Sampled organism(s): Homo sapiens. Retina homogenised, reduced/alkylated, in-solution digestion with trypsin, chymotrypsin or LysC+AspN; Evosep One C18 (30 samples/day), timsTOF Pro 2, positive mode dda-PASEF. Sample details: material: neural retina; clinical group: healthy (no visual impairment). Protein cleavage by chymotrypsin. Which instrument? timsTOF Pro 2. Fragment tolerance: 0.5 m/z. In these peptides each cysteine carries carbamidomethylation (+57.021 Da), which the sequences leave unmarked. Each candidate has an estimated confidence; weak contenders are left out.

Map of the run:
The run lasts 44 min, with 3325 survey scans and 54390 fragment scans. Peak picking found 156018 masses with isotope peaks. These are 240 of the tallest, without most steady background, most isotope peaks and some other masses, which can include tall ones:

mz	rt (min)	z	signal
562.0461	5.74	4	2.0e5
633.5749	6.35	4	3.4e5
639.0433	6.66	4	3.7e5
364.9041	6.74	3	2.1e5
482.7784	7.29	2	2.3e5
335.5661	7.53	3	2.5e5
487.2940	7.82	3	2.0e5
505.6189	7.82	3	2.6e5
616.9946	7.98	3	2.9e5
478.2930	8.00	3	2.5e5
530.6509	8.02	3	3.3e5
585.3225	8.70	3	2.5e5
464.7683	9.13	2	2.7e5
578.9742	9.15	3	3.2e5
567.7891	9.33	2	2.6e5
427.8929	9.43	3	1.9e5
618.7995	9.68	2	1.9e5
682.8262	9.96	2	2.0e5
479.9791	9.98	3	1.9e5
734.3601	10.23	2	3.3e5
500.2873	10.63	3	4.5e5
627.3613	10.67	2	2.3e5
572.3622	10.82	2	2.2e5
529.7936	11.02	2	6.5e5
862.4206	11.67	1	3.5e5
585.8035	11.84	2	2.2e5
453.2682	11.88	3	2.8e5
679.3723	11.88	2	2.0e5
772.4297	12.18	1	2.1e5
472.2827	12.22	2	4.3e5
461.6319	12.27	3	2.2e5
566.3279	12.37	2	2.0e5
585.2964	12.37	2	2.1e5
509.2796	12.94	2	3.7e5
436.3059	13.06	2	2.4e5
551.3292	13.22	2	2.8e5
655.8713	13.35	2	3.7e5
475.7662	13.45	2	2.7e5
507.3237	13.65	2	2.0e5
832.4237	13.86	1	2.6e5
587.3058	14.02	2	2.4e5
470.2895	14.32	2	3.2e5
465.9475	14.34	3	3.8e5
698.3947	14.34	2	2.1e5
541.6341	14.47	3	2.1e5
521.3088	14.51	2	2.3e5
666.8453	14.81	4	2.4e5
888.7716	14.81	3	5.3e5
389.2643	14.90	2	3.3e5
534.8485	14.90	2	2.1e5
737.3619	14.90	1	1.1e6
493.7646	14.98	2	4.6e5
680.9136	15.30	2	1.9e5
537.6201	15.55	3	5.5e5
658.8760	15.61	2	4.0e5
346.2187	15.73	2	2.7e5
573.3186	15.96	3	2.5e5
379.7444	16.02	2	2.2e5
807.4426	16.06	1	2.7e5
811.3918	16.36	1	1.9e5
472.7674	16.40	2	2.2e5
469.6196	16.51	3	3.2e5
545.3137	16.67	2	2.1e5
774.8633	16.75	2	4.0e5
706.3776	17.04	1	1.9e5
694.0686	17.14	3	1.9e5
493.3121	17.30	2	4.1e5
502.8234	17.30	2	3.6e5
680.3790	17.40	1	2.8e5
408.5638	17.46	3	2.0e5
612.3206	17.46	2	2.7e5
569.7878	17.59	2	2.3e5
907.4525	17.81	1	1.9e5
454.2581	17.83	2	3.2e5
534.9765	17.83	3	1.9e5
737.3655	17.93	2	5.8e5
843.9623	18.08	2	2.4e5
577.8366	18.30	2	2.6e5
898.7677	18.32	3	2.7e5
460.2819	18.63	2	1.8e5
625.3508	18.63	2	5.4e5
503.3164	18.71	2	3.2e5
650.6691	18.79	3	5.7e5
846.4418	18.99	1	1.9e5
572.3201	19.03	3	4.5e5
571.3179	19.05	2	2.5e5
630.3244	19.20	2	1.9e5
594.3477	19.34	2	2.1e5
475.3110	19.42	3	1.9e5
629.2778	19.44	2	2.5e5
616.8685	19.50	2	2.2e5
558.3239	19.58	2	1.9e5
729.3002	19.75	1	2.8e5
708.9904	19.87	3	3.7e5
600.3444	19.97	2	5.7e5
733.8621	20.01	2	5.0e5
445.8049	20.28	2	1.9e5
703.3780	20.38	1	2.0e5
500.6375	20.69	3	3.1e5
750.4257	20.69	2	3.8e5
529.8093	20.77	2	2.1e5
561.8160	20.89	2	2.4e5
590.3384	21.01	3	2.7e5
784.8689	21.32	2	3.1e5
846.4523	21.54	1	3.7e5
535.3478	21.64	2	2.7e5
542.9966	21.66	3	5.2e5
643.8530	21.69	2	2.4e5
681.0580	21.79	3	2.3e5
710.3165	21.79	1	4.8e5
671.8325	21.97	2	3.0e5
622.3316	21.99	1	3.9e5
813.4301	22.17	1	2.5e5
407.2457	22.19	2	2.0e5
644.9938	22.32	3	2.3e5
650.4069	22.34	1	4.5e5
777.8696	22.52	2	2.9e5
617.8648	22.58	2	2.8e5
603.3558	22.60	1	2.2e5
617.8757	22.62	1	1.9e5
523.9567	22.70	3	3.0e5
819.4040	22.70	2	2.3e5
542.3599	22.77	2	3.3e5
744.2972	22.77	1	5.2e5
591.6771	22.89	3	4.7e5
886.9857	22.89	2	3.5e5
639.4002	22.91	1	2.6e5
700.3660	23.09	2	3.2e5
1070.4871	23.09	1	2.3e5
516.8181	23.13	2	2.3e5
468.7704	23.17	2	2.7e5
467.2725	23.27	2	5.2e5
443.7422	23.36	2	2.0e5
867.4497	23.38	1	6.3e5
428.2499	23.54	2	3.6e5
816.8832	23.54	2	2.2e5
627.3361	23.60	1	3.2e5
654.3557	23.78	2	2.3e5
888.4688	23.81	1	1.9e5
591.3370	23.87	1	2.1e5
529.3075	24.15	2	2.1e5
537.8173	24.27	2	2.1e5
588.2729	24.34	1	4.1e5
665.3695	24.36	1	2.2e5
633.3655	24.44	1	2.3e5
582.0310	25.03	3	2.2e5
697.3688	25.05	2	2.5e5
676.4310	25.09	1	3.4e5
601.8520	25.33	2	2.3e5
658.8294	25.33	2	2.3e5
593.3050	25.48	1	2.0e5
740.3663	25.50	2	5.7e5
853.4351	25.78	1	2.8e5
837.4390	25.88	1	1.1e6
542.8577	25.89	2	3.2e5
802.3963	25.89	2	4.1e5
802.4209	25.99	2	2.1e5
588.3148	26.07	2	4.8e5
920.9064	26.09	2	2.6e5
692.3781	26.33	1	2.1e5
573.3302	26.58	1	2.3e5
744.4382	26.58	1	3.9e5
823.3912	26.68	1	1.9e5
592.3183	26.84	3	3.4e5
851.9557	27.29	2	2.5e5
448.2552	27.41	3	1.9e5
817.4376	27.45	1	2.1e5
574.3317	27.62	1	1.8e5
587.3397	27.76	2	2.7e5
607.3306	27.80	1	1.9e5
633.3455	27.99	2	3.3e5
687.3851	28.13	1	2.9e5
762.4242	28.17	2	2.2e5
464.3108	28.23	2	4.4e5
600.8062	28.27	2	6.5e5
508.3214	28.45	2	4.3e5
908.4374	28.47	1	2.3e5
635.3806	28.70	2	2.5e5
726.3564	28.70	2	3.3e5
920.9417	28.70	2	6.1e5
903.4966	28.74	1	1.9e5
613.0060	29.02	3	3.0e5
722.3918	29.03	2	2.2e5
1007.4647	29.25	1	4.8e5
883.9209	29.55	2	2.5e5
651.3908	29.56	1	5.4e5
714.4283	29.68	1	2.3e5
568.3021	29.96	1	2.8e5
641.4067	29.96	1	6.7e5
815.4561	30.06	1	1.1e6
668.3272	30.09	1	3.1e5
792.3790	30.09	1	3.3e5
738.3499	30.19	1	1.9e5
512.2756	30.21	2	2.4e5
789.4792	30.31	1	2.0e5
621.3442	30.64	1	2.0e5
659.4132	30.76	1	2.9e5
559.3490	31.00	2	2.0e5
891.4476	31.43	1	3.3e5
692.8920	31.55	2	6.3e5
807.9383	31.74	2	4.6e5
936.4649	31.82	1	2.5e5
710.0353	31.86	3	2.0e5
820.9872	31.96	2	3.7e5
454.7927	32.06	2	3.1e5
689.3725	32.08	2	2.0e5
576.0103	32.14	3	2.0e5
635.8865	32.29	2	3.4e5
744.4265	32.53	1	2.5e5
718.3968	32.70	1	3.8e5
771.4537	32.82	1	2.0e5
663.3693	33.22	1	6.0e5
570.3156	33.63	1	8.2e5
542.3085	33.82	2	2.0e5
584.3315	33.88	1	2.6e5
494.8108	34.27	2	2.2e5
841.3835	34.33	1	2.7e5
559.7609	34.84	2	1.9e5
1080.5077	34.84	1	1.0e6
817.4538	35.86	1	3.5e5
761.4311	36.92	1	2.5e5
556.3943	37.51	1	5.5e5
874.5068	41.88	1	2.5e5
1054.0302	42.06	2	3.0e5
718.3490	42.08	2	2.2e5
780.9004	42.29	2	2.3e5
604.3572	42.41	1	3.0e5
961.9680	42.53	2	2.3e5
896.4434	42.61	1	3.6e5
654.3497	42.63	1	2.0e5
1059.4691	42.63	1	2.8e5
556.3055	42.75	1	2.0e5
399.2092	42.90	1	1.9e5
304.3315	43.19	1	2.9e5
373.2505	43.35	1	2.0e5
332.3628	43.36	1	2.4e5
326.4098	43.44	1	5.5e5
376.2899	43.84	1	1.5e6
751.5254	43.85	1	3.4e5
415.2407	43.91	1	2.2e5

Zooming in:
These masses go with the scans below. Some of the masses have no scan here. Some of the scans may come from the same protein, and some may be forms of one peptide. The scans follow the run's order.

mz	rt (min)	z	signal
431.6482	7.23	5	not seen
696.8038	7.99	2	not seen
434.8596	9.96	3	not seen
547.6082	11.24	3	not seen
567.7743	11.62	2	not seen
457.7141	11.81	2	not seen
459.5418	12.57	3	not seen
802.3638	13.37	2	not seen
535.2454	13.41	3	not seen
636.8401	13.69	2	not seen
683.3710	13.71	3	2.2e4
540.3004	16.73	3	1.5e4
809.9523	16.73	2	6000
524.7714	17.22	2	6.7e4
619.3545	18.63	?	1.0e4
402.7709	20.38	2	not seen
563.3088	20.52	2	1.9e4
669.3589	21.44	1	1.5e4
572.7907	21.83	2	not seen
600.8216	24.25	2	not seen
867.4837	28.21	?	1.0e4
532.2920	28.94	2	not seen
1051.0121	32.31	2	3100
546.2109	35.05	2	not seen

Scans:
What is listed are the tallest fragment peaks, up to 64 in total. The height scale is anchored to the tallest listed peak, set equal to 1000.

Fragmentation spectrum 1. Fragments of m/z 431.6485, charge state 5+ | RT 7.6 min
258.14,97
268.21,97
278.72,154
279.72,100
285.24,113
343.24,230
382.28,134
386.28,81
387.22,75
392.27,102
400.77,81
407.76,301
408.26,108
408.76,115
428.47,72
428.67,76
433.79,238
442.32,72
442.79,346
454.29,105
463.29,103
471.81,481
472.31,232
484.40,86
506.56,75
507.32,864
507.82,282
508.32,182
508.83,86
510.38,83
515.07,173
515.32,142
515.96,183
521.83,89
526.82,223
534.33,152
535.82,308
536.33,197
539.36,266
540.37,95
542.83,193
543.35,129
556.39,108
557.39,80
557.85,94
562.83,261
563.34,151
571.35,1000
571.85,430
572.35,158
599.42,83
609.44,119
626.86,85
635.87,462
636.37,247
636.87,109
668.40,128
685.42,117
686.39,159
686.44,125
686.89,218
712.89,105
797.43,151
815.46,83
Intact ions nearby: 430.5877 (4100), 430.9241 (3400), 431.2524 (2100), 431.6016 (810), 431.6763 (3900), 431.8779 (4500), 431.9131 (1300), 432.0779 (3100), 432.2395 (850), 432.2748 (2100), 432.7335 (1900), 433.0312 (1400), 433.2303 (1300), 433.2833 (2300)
Match: TRGRKNRSSVKTPETVVPAA (fairly confident, 85%)
Labelled peaks:
  686.39 y7
  556.39 y11 2+
  599.42 b5
  571.85 b10 2+
  635.87 b11 2+
  454.29 b4-NH3
  258.14 y3 or b2

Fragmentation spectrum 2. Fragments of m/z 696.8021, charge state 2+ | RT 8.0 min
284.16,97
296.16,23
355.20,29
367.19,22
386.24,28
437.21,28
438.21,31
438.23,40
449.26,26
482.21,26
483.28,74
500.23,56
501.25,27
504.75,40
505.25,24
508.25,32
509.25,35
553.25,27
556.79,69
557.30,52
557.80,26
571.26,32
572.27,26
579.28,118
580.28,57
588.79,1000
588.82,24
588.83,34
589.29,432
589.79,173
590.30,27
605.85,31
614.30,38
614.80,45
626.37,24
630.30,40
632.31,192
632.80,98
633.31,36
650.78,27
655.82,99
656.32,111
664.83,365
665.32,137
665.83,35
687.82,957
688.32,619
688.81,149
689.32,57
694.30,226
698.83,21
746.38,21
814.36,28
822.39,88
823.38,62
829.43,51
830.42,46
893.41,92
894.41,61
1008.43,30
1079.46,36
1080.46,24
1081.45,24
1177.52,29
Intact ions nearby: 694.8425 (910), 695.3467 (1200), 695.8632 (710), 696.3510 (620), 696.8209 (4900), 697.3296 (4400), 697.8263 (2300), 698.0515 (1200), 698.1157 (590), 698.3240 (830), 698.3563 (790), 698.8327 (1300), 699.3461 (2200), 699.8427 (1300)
Match: ESPADAKDAARDM(ox) (confident, 99%)
Source protein: RNA-binding motif protein, X chromosome (RBMX, P38159) (or a close relative)
Labelled peaks:
  437.21 y3
  508.25 y4
  579.28 y5
  694.30 y6
  822.39 y7
  893.41 y8
  1008.43 y9
  504.75 y9 2+
  1079.46 y10
  588.79 y11 2+
  632.31 y12 2+
  500.23 b5
  571.26 b6
  814.36 b8
  296.16 b3-H2O
  367.19 b4-H2O
  482.21 b5-H2O
  553.25 b6-H2O
  687.82 prec-H2O 2+
  580.28 y5 iso1
  894.41 y8 iso1
  1080.46 y10 iso1

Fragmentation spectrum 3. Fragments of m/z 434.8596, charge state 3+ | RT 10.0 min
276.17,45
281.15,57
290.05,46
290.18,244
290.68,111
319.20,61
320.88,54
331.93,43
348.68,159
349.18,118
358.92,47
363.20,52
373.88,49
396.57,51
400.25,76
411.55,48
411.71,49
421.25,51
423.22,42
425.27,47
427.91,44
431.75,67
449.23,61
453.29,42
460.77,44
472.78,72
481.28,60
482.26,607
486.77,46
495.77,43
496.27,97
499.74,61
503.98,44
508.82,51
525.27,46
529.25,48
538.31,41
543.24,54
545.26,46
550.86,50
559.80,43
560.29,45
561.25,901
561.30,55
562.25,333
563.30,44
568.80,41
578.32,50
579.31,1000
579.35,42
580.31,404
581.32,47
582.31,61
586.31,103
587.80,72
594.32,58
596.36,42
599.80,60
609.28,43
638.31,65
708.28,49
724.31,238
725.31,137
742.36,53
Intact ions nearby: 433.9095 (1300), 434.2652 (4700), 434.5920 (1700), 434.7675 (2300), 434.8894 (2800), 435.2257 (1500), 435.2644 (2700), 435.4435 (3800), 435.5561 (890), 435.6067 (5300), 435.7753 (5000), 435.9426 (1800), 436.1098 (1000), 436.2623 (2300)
Match: SSRDDYPSRGY (fairly confident, 90%)
Source protein: RNA-binding motif protein, X chromosome (RBMX, P38159) (or a close relative)
Labelled peaks:
  482.26 y4
  579.31 y5
  290.18 y5 2+
  742.36 y6
  724.31 b6
  561.25 b5 or b10 2+
  725.31 b6 iso1

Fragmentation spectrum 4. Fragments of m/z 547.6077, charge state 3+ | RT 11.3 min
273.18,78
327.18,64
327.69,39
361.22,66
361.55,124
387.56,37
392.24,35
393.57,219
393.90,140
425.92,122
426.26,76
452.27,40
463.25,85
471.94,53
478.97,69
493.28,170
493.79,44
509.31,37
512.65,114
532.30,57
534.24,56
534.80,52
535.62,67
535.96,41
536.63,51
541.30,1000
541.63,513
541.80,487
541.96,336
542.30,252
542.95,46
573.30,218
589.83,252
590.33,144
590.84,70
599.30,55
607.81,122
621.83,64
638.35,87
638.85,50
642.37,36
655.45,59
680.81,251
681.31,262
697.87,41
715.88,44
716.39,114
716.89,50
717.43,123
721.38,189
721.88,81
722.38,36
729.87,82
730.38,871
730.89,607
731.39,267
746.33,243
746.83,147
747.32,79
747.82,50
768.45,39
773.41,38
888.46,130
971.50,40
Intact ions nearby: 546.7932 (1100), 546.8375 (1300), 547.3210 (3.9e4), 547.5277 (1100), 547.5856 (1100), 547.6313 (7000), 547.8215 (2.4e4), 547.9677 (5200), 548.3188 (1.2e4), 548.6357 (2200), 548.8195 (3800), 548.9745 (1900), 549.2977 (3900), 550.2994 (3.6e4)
Match: GNSRSAPPTRGPPPSY (confident, 99%)
Source protein: RNA-binding motif protein, X chromosome (RBMX, P38159)
Labelled peaks:
  463.25 y4
  773.41 y7
  971.50 y9
  534.80 y10 2+
  573.30 b6
  512.65 b10 2+
  541.30 b11 2+
  361.55 b11 3+
  589.83 b12 2+
  393.90 b12 3+
  638.35 b13 2+
  730.38 b15 2+
  599.30 y6-H2O
  721.38 b15-H2O 2+
  425.92 b9-H2O 2+ or b13 3+

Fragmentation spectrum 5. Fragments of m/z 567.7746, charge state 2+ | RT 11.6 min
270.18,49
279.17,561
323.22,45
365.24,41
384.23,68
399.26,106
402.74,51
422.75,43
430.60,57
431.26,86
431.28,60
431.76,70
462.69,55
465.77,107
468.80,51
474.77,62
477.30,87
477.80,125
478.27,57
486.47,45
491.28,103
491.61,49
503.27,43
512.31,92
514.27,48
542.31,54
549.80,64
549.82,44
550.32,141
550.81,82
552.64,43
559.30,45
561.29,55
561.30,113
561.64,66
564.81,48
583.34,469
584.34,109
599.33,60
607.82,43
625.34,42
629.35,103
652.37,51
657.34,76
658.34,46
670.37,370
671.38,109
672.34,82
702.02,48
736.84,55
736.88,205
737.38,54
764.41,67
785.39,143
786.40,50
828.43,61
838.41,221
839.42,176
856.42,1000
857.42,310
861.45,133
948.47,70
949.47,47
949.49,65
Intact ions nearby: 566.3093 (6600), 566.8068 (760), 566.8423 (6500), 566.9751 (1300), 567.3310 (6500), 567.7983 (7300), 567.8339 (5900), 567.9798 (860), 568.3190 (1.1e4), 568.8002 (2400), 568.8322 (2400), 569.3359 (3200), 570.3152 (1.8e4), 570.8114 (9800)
Match: ADSPSKAGAAPY (confident, 99%)
Source protein: Adenylyl cyclase-associated protein 1 (CAP1, Q01518)
Labelled peaks:
  279.17 y2
  478.27 y5
  764.41 y8
  861.45 y9
  431.26 y9 2+
  948.47 y10
  474.77 y10 2+
  657.34 b7
  785.39 b9
  856.42 b10
  477.30 b11 2+
  465.77 y10-H2O 2+
  838.41 b10-H2O
  629.35 a7
  828.43 a10
  786.40 b9 iso1
  857.42 b10 iso1
  949.47 y10 iso1

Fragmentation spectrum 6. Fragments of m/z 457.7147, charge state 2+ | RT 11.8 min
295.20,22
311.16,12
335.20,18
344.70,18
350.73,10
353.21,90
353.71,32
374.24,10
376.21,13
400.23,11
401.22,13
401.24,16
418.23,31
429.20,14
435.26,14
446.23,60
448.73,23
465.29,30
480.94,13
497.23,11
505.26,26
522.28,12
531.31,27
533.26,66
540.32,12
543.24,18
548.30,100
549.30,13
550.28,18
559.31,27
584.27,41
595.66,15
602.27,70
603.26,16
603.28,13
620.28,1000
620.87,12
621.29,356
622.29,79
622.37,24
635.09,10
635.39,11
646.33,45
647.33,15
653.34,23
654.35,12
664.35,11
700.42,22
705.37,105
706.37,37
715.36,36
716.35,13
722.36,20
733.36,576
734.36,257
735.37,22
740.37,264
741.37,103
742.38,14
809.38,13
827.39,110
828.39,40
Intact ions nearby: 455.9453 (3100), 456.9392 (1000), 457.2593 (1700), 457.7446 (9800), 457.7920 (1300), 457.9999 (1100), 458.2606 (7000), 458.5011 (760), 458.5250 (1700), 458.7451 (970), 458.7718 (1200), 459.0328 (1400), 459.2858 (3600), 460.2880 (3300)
Match: SSSRSDLY (confident, 99%)
Source protein: RNA-binding motif protein, X chromosome (RBMX, P38159) (or a close relative)
Labelled peaks:
  295.20 y2
  653.34 y5
  740.37 y6
  827.39 y7
  418.23 b4
  505.26 b5
  620.28 b6
  733.36 b7
  722.36 y6-H2O
  602.27 b6-H2O
  715.36 b7-H2O
  705.37 a7
  448.73 prec-H2O 2+
  654.35 y5 iso1
  734.36 b7 iso1
  741.37 y6 iso1
  828.39 y7 iso1

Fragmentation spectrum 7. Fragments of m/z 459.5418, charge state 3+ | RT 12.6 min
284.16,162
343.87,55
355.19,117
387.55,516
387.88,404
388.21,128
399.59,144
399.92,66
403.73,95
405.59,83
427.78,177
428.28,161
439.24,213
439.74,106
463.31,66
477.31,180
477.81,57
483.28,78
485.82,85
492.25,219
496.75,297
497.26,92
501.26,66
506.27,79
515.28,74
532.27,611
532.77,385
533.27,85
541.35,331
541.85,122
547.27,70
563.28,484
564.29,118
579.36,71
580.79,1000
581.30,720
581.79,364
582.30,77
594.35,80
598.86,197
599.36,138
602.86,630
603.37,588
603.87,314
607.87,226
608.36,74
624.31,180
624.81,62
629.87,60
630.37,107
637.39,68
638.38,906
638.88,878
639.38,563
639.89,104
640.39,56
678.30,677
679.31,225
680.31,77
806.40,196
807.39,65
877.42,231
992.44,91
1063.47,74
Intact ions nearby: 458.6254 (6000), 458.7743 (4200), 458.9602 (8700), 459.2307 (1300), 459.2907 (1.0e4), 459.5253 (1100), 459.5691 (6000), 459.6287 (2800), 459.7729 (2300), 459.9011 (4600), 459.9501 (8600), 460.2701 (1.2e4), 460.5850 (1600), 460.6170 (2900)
Against scan 2, the neutral mass is about 15.99 Da lighter. Shifted by that mass: that scan's y4 to 492.25, y5 to 563.28, y6 to 678.30, y7 to 806.40, y8 to 877.42.
Match: ESPADAKDAARDM (confident, 99%)
Source protein: RNA-binding motif protein, X chromosome (RBMX, P38159) (or a close relative)
Labelled peaks:
  492.25 y4
  563.28 y5
  678.30 y6
  806.40 y7
  403.73 y7 2+
  877.42 y8
  439.24 y8 2+
  992.44 y9
  496.75 y9 2+
  1063.47 y10
  532.27 y10 2+
  355.19 y10 3+
  580.79 y11 2+
  387.55 y11 3+
  624.31 y12 2+
  564.29 y5 iso1
  679.31 y6 iso1
  807.39 y7 iso1

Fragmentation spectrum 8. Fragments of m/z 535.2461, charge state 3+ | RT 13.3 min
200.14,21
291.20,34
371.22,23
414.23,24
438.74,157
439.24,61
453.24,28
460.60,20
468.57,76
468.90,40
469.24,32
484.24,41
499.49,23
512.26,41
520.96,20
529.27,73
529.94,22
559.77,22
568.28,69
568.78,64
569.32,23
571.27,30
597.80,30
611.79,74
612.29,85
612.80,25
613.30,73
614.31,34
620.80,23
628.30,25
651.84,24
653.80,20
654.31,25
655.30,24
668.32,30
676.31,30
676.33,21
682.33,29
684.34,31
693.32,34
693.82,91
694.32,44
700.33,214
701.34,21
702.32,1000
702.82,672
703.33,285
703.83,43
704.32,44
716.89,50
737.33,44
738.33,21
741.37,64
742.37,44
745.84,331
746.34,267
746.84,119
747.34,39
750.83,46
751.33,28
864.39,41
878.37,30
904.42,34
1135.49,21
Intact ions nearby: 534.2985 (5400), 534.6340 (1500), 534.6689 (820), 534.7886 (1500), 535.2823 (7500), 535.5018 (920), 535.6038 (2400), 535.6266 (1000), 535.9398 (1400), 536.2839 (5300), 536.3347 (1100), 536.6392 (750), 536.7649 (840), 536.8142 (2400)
Match: LSPRDDGYSTKDSY (confident, 99%)
Source protein: RNA-binding motif protein, X chromosome (RBMX, P38159) (or a close relative)
Labelled peaks:
  512.26 y4
  700.33 y6
  653.80 y11 2+
  702.32 y12 2+
  745.84 y13 2+
  684.34 b6
  741.37 b7
  371.22 b7 2+
  904.42 b8
  668.32 b12 2+
  682.33 y6-H2O
  701.34 y6 iso1

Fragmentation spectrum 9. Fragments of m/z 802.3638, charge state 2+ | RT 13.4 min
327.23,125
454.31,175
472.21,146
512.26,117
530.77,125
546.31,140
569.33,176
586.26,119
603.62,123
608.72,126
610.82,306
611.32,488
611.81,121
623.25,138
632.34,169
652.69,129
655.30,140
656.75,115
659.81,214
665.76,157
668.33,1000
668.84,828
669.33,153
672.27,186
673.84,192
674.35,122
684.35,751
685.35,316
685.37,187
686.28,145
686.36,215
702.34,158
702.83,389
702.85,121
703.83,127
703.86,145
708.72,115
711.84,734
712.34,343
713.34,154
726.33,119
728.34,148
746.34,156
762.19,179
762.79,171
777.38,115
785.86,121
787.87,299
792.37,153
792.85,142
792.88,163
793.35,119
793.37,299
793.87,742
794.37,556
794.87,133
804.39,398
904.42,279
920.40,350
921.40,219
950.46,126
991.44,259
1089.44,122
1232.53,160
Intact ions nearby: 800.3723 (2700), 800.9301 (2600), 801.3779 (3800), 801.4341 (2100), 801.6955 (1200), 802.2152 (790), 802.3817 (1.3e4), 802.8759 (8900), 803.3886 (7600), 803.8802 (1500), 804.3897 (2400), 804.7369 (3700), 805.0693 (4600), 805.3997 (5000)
Same neutral mass as scan 8, at another charge and at about the same time. Recurring here: scan 8's b6, b8, b12 2+, y4 and y12 2+.
Match: LSPRDDGYSTKDSY (confident, 99%)
Source protein: RNA-binding motif protein, X chromosome (RBMX, P38159) (or a close relative)
Labelled peaks:
  512.26 y4
  920.40 y8
  702.34 y12 2+
  454.31 b4
  569.33 b5
  684.35 b6
  904.42 b8
  991.44 b9
  610.82 b11 2+
  668.33 b12 2+
  711.84 b13 2+
  793.37 prec-H2O 2+
  685.35 b6 iso1
  921.40 y8 iso1

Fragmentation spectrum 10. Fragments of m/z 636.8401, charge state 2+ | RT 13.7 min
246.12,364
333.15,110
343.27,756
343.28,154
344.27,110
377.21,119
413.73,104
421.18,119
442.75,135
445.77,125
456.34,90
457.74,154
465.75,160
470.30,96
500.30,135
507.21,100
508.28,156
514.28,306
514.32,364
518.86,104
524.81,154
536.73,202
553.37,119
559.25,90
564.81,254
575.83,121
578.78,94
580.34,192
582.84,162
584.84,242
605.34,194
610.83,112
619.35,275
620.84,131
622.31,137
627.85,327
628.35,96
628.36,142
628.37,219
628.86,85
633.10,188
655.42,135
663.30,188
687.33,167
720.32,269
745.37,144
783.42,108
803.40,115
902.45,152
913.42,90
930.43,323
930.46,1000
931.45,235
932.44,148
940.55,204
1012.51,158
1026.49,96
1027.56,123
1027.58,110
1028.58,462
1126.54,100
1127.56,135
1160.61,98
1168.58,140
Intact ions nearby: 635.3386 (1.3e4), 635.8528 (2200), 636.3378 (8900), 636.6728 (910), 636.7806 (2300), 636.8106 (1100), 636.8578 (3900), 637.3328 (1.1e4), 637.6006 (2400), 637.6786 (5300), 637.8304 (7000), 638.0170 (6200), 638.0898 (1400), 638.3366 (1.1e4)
Match: NMSSSRGPLPVK (confident, 99%)
Source protein: RNA-binding motif protein, X chromosome (RBMX, P38159) (or a close relative)
Labelled peaks:
  343.27 y3
  456.34 y4
  553.37 y5
  940.55 y9
  1027.56 y10
  333.15 b3
  507.21 b5
  663.30 b6
  720.32 b7
  930.46 b9
  1126.54 b11
  913.42 b9-NH3
  246.12 b2 or y2
  514.28 y10 2+ or b10 2+
  627.85 prec-H2O 2+
  931.45 b9 iso1

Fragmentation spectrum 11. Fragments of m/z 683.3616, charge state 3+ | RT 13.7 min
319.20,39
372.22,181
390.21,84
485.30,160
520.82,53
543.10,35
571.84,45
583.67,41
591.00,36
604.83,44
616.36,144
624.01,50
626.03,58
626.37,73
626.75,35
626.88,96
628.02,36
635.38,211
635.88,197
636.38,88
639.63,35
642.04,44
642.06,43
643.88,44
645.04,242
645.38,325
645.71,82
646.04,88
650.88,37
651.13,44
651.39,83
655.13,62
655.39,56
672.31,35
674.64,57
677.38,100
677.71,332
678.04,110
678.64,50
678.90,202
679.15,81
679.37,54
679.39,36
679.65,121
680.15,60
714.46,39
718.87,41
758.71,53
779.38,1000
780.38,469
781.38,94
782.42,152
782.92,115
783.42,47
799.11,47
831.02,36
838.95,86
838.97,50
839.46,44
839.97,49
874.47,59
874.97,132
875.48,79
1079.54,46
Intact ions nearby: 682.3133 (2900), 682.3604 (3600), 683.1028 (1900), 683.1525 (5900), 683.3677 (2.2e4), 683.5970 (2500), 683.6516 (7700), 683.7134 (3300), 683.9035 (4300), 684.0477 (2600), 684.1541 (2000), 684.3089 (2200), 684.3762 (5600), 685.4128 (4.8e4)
Match: DGKAIKVEQATKPSFESGR (fairly confident, 90%)
Source protein: RNA-binding motif protein, X chromosome (RBMX, P38159)
Labelled peaks:
  319.20 y3
  779.38 y7
  390.21 y7 2+
  1079.54 y10
  782.42 y14 2+
  838.95 y15 2+
  874.97 y16 2+
  645.38 y18 3+
  372.22 b4
  520.82 b10 2+
  635.38 b12 2+
  485.30 b5 or b9 2+
  677.71 prec-H2O 3+
  780.38 y7 iso1

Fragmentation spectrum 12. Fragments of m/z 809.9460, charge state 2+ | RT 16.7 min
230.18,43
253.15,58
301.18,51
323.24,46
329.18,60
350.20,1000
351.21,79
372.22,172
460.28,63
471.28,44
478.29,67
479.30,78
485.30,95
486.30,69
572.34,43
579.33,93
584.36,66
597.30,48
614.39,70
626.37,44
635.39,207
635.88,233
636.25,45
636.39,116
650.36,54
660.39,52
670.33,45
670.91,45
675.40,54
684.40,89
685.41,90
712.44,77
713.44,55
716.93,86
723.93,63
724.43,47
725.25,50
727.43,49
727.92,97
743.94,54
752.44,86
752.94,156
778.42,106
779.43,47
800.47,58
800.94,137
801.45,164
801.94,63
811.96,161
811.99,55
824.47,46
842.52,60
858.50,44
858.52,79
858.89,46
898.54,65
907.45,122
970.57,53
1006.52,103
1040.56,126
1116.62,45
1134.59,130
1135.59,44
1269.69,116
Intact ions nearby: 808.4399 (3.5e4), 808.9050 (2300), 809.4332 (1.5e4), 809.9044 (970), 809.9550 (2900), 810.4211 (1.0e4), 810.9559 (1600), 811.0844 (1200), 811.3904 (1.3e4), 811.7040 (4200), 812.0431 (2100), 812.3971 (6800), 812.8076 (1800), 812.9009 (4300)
Compared with scan 11, this peptide measures about 429.19 Da lighter. Shared peaks include that scan's b4 and b12 2+. Moved by the same mass: scan 11's y7 to 350.20 (y3 here), y10 to 650.36 (y6 here).
Match: DGKAIKVEQATKPSF (confident, 99%)
Source protein: RNA-binding motif protein, X chromosome (RBMX, P38159) (or a close relative)
Labelled peaks:
  253.15 y2
  350.20 y3
  478.29 y4
  579.33 y5
  650.36 y6
  778.42 y7
  907.45 y8
  1006.52 y9
  1134.59 y10
  723.93 y13 2+
  752.44 y14 2+
  301.18 b3
  372.22 b4
  485.30 b5
  712.44 b7
  1040.56 b10
  1269.69 b12
  635.39 b12 2+
  460.28 y4-H2O
  1116.62 y10-H2O
  824.47 b8-NH3
  800.94 prec-H2O 2+
  351.21 y3 iso1
  779.43 y7 iso1
  1135.59 y10 iso1

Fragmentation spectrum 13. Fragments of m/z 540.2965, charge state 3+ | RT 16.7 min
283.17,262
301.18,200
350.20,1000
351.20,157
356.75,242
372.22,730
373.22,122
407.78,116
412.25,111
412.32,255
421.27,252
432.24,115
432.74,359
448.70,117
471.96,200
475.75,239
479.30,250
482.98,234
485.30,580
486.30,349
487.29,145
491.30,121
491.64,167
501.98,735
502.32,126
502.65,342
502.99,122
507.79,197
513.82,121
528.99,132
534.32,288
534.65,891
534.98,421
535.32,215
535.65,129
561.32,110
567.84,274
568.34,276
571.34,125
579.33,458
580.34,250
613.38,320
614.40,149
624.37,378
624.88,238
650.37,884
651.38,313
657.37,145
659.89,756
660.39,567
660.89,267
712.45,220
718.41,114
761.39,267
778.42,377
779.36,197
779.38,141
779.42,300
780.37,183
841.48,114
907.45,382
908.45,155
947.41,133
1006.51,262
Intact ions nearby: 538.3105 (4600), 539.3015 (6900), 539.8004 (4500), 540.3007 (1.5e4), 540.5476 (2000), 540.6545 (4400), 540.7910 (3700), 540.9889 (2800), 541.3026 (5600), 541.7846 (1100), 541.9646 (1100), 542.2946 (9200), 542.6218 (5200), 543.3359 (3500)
The same neutral mass as scan 12, at another charge and at about the same time. The peaks in common include scan 12's b4, b7, y3, y5, y6, y7, y8 and y9.
Match: DGKAIKVEQATKPSF (confident, 99%)
Source protein: RNA-binding motif protein, X chromosome (RBMX, P38159) (or a close relative)
Labelled peaks:
  350.20 y3
  579.33 y5
  650.37 y6
  778.42 y7
  907.45 y8
  1006.51 y9
  567.84 y10 2+
  624.37 y11 2+
  659.89 y12 2+
  501.98 y14 3+
  301.18 b3
  372.22 b4
  613.38 b6
  712.45 b7
  356.75 b7 2+
  841.48 b8
  421.27 b8 2+
  571.34 b11 2+
  561.32 y5-H2O
  761.39 y7-NH3
  283.17 b3-H2O
  412.25 b8-H2O 2+
  718.41 b14-H2O 2+
  485.30 b5 or b9 2+
  534.65 prec-H2O 3+
  351.20 y3 iso1
  373.22 b4 iso1
  614.40 b6 iso1
  651.38 y6 iso1
  779.36 y7 iso1
  908.45 y8 iso1

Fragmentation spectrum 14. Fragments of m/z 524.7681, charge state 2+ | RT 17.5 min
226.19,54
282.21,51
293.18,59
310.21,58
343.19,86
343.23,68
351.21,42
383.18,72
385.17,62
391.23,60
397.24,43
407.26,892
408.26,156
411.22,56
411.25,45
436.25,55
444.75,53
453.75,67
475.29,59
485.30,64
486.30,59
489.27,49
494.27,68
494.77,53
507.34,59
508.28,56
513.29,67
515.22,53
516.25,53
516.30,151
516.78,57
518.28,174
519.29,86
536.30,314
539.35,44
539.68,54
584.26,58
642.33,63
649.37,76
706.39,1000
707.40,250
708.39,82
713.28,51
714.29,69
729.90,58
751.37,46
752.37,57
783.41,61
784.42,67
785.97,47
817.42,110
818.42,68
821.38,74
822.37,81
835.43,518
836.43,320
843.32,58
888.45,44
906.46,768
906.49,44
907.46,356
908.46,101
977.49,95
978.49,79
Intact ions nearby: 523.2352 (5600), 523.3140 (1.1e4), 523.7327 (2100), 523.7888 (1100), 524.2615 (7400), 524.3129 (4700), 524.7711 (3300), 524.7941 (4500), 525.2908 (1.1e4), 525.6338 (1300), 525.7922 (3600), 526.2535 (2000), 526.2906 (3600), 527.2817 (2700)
Match: AAAEGLEPKY (confident, 99%)
Source protein: Protein phosphatase inhibitor 2 family member B (PPP1R2B, Q6NXS1) (or a close relative)
Labelled peaks:
  310.21 y2
  407.26 y3
  536.30 y4
  649.37 y5
  706.39 y6
  835.43 y7
  906.46 y8
  453.75 y8 2+
  977.49 y9
  489.27 y9 2+
  343.19 b4
  513.29 b6
  642.33 b7
  293.18 y2-NH3
  518.28 y4-H2O
  817.42 y7-H2O
  888.45 y8-H2O
  485.30 a6
  408.26 y3 iso1
  707.40 y6 iso1
  836.43 y7 iso1

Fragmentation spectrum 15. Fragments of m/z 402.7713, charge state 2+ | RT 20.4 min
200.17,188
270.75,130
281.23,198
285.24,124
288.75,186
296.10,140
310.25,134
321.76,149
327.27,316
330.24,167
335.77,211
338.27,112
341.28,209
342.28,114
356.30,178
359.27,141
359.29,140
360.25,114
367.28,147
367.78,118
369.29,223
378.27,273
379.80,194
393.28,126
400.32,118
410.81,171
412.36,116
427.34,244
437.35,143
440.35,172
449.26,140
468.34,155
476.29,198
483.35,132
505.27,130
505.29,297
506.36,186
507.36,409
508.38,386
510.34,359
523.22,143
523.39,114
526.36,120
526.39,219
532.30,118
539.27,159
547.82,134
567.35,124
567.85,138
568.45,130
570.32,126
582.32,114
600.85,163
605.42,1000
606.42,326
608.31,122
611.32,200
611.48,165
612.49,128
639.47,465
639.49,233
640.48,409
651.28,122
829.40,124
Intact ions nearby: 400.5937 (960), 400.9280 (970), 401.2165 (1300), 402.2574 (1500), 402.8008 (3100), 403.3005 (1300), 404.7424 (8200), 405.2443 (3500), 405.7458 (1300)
Match: AKVKLVF (leaning, 80%); AKVKVLF (doubtful, 10%)
Labelled peaks, taking the likeliest candidate:
  378.27 y3
  506.36 y4
  605.42 y5
  367.28 y6 2+
  200.17 b2
  427.34 b4
  639.47 b6
  281.23 b3-H2O
  523.39 b5-NH3
  606.42 y5 iso1

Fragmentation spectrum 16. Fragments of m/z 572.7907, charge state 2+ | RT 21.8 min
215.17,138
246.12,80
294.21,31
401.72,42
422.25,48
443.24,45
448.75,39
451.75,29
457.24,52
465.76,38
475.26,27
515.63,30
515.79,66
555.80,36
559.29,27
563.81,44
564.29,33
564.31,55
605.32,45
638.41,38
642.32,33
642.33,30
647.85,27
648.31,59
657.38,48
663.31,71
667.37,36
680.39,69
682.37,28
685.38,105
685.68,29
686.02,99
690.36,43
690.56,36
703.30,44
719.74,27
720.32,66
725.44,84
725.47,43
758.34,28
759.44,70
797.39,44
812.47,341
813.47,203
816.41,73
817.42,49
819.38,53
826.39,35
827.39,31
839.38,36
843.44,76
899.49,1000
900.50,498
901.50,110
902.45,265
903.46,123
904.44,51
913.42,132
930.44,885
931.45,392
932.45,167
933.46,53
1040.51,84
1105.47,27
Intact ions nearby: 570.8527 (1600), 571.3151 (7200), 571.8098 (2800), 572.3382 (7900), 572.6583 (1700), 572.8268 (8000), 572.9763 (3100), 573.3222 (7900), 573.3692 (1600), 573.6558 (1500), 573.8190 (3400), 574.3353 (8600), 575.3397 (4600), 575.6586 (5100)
Compared with scan 10, this peptide measures about 128.10 Da lighter. Shared peaks include scan 10's b6, b7 and b9. Shifted by that mass: scan 10's y3 to 215.17 (y2 here), y9 to 812.47 (y8 here), y10 to 899.49 (y9 here).
Match: NMSSSRGPLPV (confident, 99%)
Source protein: RNA-binding motif protein, X chromosome (RBMX, P38159) (or a close relative)
Labelled peaks:
  215.17 y2
  638.41 y6
  725.44 y7
  812.47 y8
  899.49 y9
  515.79 y10 2+
  246.12 b2
  663.31 b6
  720.32 b7
  817.42 b8
  930.44 b9
  703.30 b7-NH3
  913.42 b9-NH3
  902.45 a9
  563.81 prec-H2O 2+
  813.47 y8 iso1
  900.50 y9 iso1
  931.45 b9 iso1

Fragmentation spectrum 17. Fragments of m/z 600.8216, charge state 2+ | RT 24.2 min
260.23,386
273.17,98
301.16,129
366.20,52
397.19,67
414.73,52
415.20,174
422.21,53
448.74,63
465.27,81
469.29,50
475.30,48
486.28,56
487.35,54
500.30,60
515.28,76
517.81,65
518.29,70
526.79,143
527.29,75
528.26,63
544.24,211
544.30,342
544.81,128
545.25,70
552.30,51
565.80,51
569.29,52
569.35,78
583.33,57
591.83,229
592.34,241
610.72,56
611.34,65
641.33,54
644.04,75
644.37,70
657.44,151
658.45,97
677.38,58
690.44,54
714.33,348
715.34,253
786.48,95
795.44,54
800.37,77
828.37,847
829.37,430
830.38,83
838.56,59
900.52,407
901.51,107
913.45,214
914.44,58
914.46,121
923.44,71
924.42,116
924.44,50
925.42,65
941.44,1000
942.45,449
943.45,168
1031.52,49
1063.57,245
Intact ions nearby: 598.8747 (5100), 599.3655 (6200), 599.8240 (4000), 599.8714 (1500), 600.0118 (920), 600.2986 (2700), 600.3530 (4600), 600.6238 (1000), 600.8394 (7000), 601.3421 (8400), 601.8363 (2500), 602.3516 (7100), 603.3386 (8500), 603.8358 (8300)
Match: HYNEGLNIKL (confident, 99%)
Source protein: Protein phosphatase inhibitor 2 family member B (PPP1R2B, Q6NXS1) (or a close relative)
Labelled peaks:
  260.23 y2
  487.35 y4
  657.44 y6
  786.48 y7
  900.52 y8
  1063.57 y9
  301.16 b2
  415.20 b3
  544.30 b4
  714.33 b6
  828.37 b7
  941.44 b8
  469.29 y4-H2O
  397.19 b3-H2O
  527.29 b4-NH3
  923.44 b8-H2O
  924.42 b8-NH3
  273.17 a2
  800.37 a7
  913.45 a8
  591.83 prec-H2O 2+
  829.37 b7 iso1
  901.51 y8 iso1
  942.45 b8 iso1

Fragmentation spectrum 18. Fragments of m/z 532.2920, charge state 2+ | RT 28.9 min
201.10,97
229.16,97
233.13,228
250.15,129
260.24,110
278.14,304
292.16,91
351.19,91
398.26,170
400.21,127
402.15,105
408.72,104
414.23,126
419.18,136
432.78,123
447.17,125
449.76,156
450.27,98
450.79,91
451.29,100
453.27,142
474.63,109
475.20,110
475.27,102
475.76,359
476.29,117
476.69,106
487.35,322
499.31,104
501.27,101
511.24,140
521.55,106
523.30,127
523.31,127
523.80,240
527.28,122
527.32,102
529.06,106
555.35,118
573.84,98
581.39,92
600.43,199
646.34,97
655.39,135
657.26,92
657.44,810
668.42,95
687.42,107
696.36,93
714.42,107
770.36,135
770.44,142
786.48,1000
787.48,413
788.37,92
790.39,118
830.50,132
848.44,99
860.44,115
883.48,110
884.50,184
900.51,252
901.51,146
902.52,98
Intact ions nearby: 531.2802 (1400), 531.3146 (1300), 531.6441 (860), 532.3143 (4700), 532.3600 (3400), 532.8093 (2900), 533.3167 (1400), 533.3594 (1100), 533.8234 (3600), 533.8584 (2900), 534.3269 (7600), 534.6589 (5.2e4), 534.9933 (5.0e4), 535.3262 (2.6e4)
Against scan 17, the neutral mass is about 137.06 Da lighter. Recurring here: scan 17's y2, y4, y6, y7 and y8. Moved by the same mass: scan 17's b3 to 278.14 (b2 here).
Match: YNEGLNIKL (confident, 99%)
Source protein: Protein phosphatase inhibitor 2 family member B (PPP1R2B, Q6NXS1) (or a close relative)
Labelled peaks:
  260.24 y2
  487.35 y4
  600.43 y5
  657.44 y6
  786.48 y7
  900.51 y8
  278.14 b2
  883.48 y8-NH3
  447.17 b4-NH3
  250.15 a2
  523.30 prec-H2O 2+
  787.48 y7 iso1
  901.51 y8 iso1

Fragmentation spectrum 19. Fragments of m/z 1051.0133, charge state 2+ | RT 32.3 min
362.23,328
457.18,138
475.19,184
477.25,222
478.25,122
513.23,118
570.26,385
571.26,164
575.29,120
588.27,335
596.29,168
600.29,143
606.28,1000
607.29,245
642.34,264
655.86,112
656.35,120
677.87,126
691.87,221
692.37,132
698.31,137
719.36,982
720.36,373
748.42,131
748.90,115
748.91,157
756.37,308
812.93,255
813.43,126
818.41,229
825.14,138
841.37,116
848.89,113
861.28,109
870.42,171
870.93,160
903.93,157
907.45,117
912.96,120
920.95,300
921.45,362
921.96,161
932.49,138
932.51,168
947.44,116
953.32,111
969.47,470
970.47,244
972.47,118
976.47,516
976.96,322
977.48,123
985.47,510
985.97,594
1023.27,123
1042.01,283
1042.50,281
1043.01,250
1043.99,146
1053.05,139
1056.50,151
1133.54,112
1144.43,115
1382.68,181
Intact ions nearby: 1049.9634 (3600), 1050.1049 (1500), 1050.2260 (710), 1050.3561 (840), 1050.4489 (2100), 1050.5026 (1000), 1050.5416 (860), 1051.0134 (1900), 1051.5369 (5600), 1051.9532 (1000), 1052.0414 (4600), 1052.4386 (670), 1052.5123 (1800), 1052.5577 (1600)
Match: RVENQENVSNLVIEDTEL (fairly confident, 90%)
Source protein: Adenylyl cyclase-associated protein 1 (CAP1, Q01518)
Labelled peaks:
  362.23 y3
  477.25 y4
  606.28 y5
  719.36 y6
  818.41 y7
  756.37 b6
  870.42 b7
  969.47 b8
  1056.50 b9
  1382.68 b12
  921.45 b16 2+
  985.97 b17 2+
  588.27 y5-H2O
  1042.01 prec-H2O 2+
  607.29 y5 iso1
  720.36 y6 iso1
  970.47 b8 iso1

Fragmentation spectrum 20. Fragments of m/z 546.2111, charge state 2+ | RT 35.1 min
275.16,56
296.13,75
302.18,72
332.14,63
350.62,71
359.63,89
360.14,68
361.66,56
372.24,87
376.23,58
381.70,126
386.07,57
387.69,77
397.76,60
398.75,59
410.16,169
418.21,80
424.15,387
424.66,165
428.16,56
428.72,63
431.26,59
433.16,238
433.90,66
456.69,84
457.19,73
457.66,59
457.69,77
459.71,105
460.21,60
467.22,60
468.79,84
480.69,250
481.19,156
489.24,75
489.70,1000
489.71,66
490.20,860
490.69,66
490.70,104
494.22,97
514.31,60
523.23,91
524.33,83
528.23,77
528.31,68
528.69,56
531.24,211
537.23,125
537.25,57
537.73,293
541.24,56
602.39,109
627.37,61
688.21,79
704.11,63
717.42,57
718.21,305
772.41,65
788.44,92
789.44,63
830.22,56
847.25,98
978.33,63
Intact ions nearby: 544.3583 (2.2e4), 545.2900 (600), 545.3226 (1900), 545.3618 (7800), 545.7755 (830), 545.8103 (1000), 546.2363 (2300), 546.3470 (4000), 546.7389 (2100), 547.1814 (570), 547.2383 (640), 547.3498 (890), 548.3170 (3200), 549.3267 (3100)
Match: EMNDAAMFY (tentative, 60%)
Source protein: Adenylyl cyclase-associated protein 1 (CAP1, Q01518), if the peptide is right
Labelled peaks:
  460.21 y3
  531.24 y4
  602.39 y5
  717.42 y6
  490.20 b4
  537.23 prec-H2O 2+

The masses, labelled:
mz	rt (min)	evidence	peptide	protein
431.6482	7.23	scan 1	TRGRKNRSSVKTPETVVPAA	-
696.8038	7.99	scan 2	ESPADAKDAARDM(ox)	RBMX (or a close relative)
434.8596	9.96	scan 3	SSRDDYPSRGY	RBMX (or a close relative)
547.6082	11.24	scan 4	GNSRSAPPTRGPPPSY	RBMX
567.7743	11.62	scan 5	ADSPSKAGAAPY	CAP1
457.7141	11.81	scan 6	SSSRSDLY	RBMX (or a close relative)
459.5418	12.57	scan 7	ESPADAKDAARDM	RBMX (or a close relative)
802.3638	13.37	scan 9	LSPRDDGYSTKDSY	RBMX (or a close relative)
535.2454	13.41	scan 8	LSPRDDGYSTKDSY	RBMX (or a close relative)
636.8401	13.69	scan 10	NMSSSRGPLPVK	RBMX (or a close relative)
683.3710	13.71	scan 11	DGKAIKVEQATKPSFESGR	RBMX
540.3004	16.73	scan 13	DGKAIKVEQATKPSF	RBMX (or a close relative)
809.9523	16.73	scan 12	DGKAIKVEQATKPSF	RBMX (or a close relative)
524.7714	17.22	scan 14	AAAEGLEPKY	PPP1R2B (or a close relative)
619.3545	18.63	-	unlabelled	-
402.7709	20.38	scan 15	AKVKLVF (uncertain)	-
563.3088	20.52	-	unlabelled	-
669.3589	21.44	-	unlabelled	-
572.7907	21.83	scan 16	NMSSSRGPLPV	RBMX (or a close relative)
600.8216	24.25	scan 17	HYNEGLNIKL	PPP1R2B (or a close relative)
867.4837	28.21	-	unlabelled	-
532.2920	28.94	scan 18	YNEGLNIKL	PPP1R2B (or a close relative)
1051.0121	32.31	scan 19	RVENQENVSNLVIEDTEL	CAP1
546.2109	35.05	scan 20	EMNDAAMFY (uncertain)	CAP1, if the peptide is right

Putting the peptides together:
- Scans 2, 3, 4, 6, 7, 8, 9, 10, 11, 12, 13 and 16: 9 peptides of RNA-binding motif protein, X chromosome (RBMX, P38159). These scans cover residues 57-69, 75-93, 139-150, 207-220, 250-260, 289-304 and 328-335 of its 391 residues. 7 of the peptides could also come from a close relative.
- Scans 5 and 19: 2 peptides of Adenylyl cyclase-associated protein 1 (CAP1, Q01518). These scans cover residues 32-43 and 330-347 of its 475 residues. Scan 20 may belong here too.
- Scans 14, 17 and 18: 3 peptides of Protein phosphatase inhibitor 2 family member B (PPP1R2B, Q6NXS1). These scans cover residues 105-114 and 147-156 of its 205 residues. Each could also come from a close relative.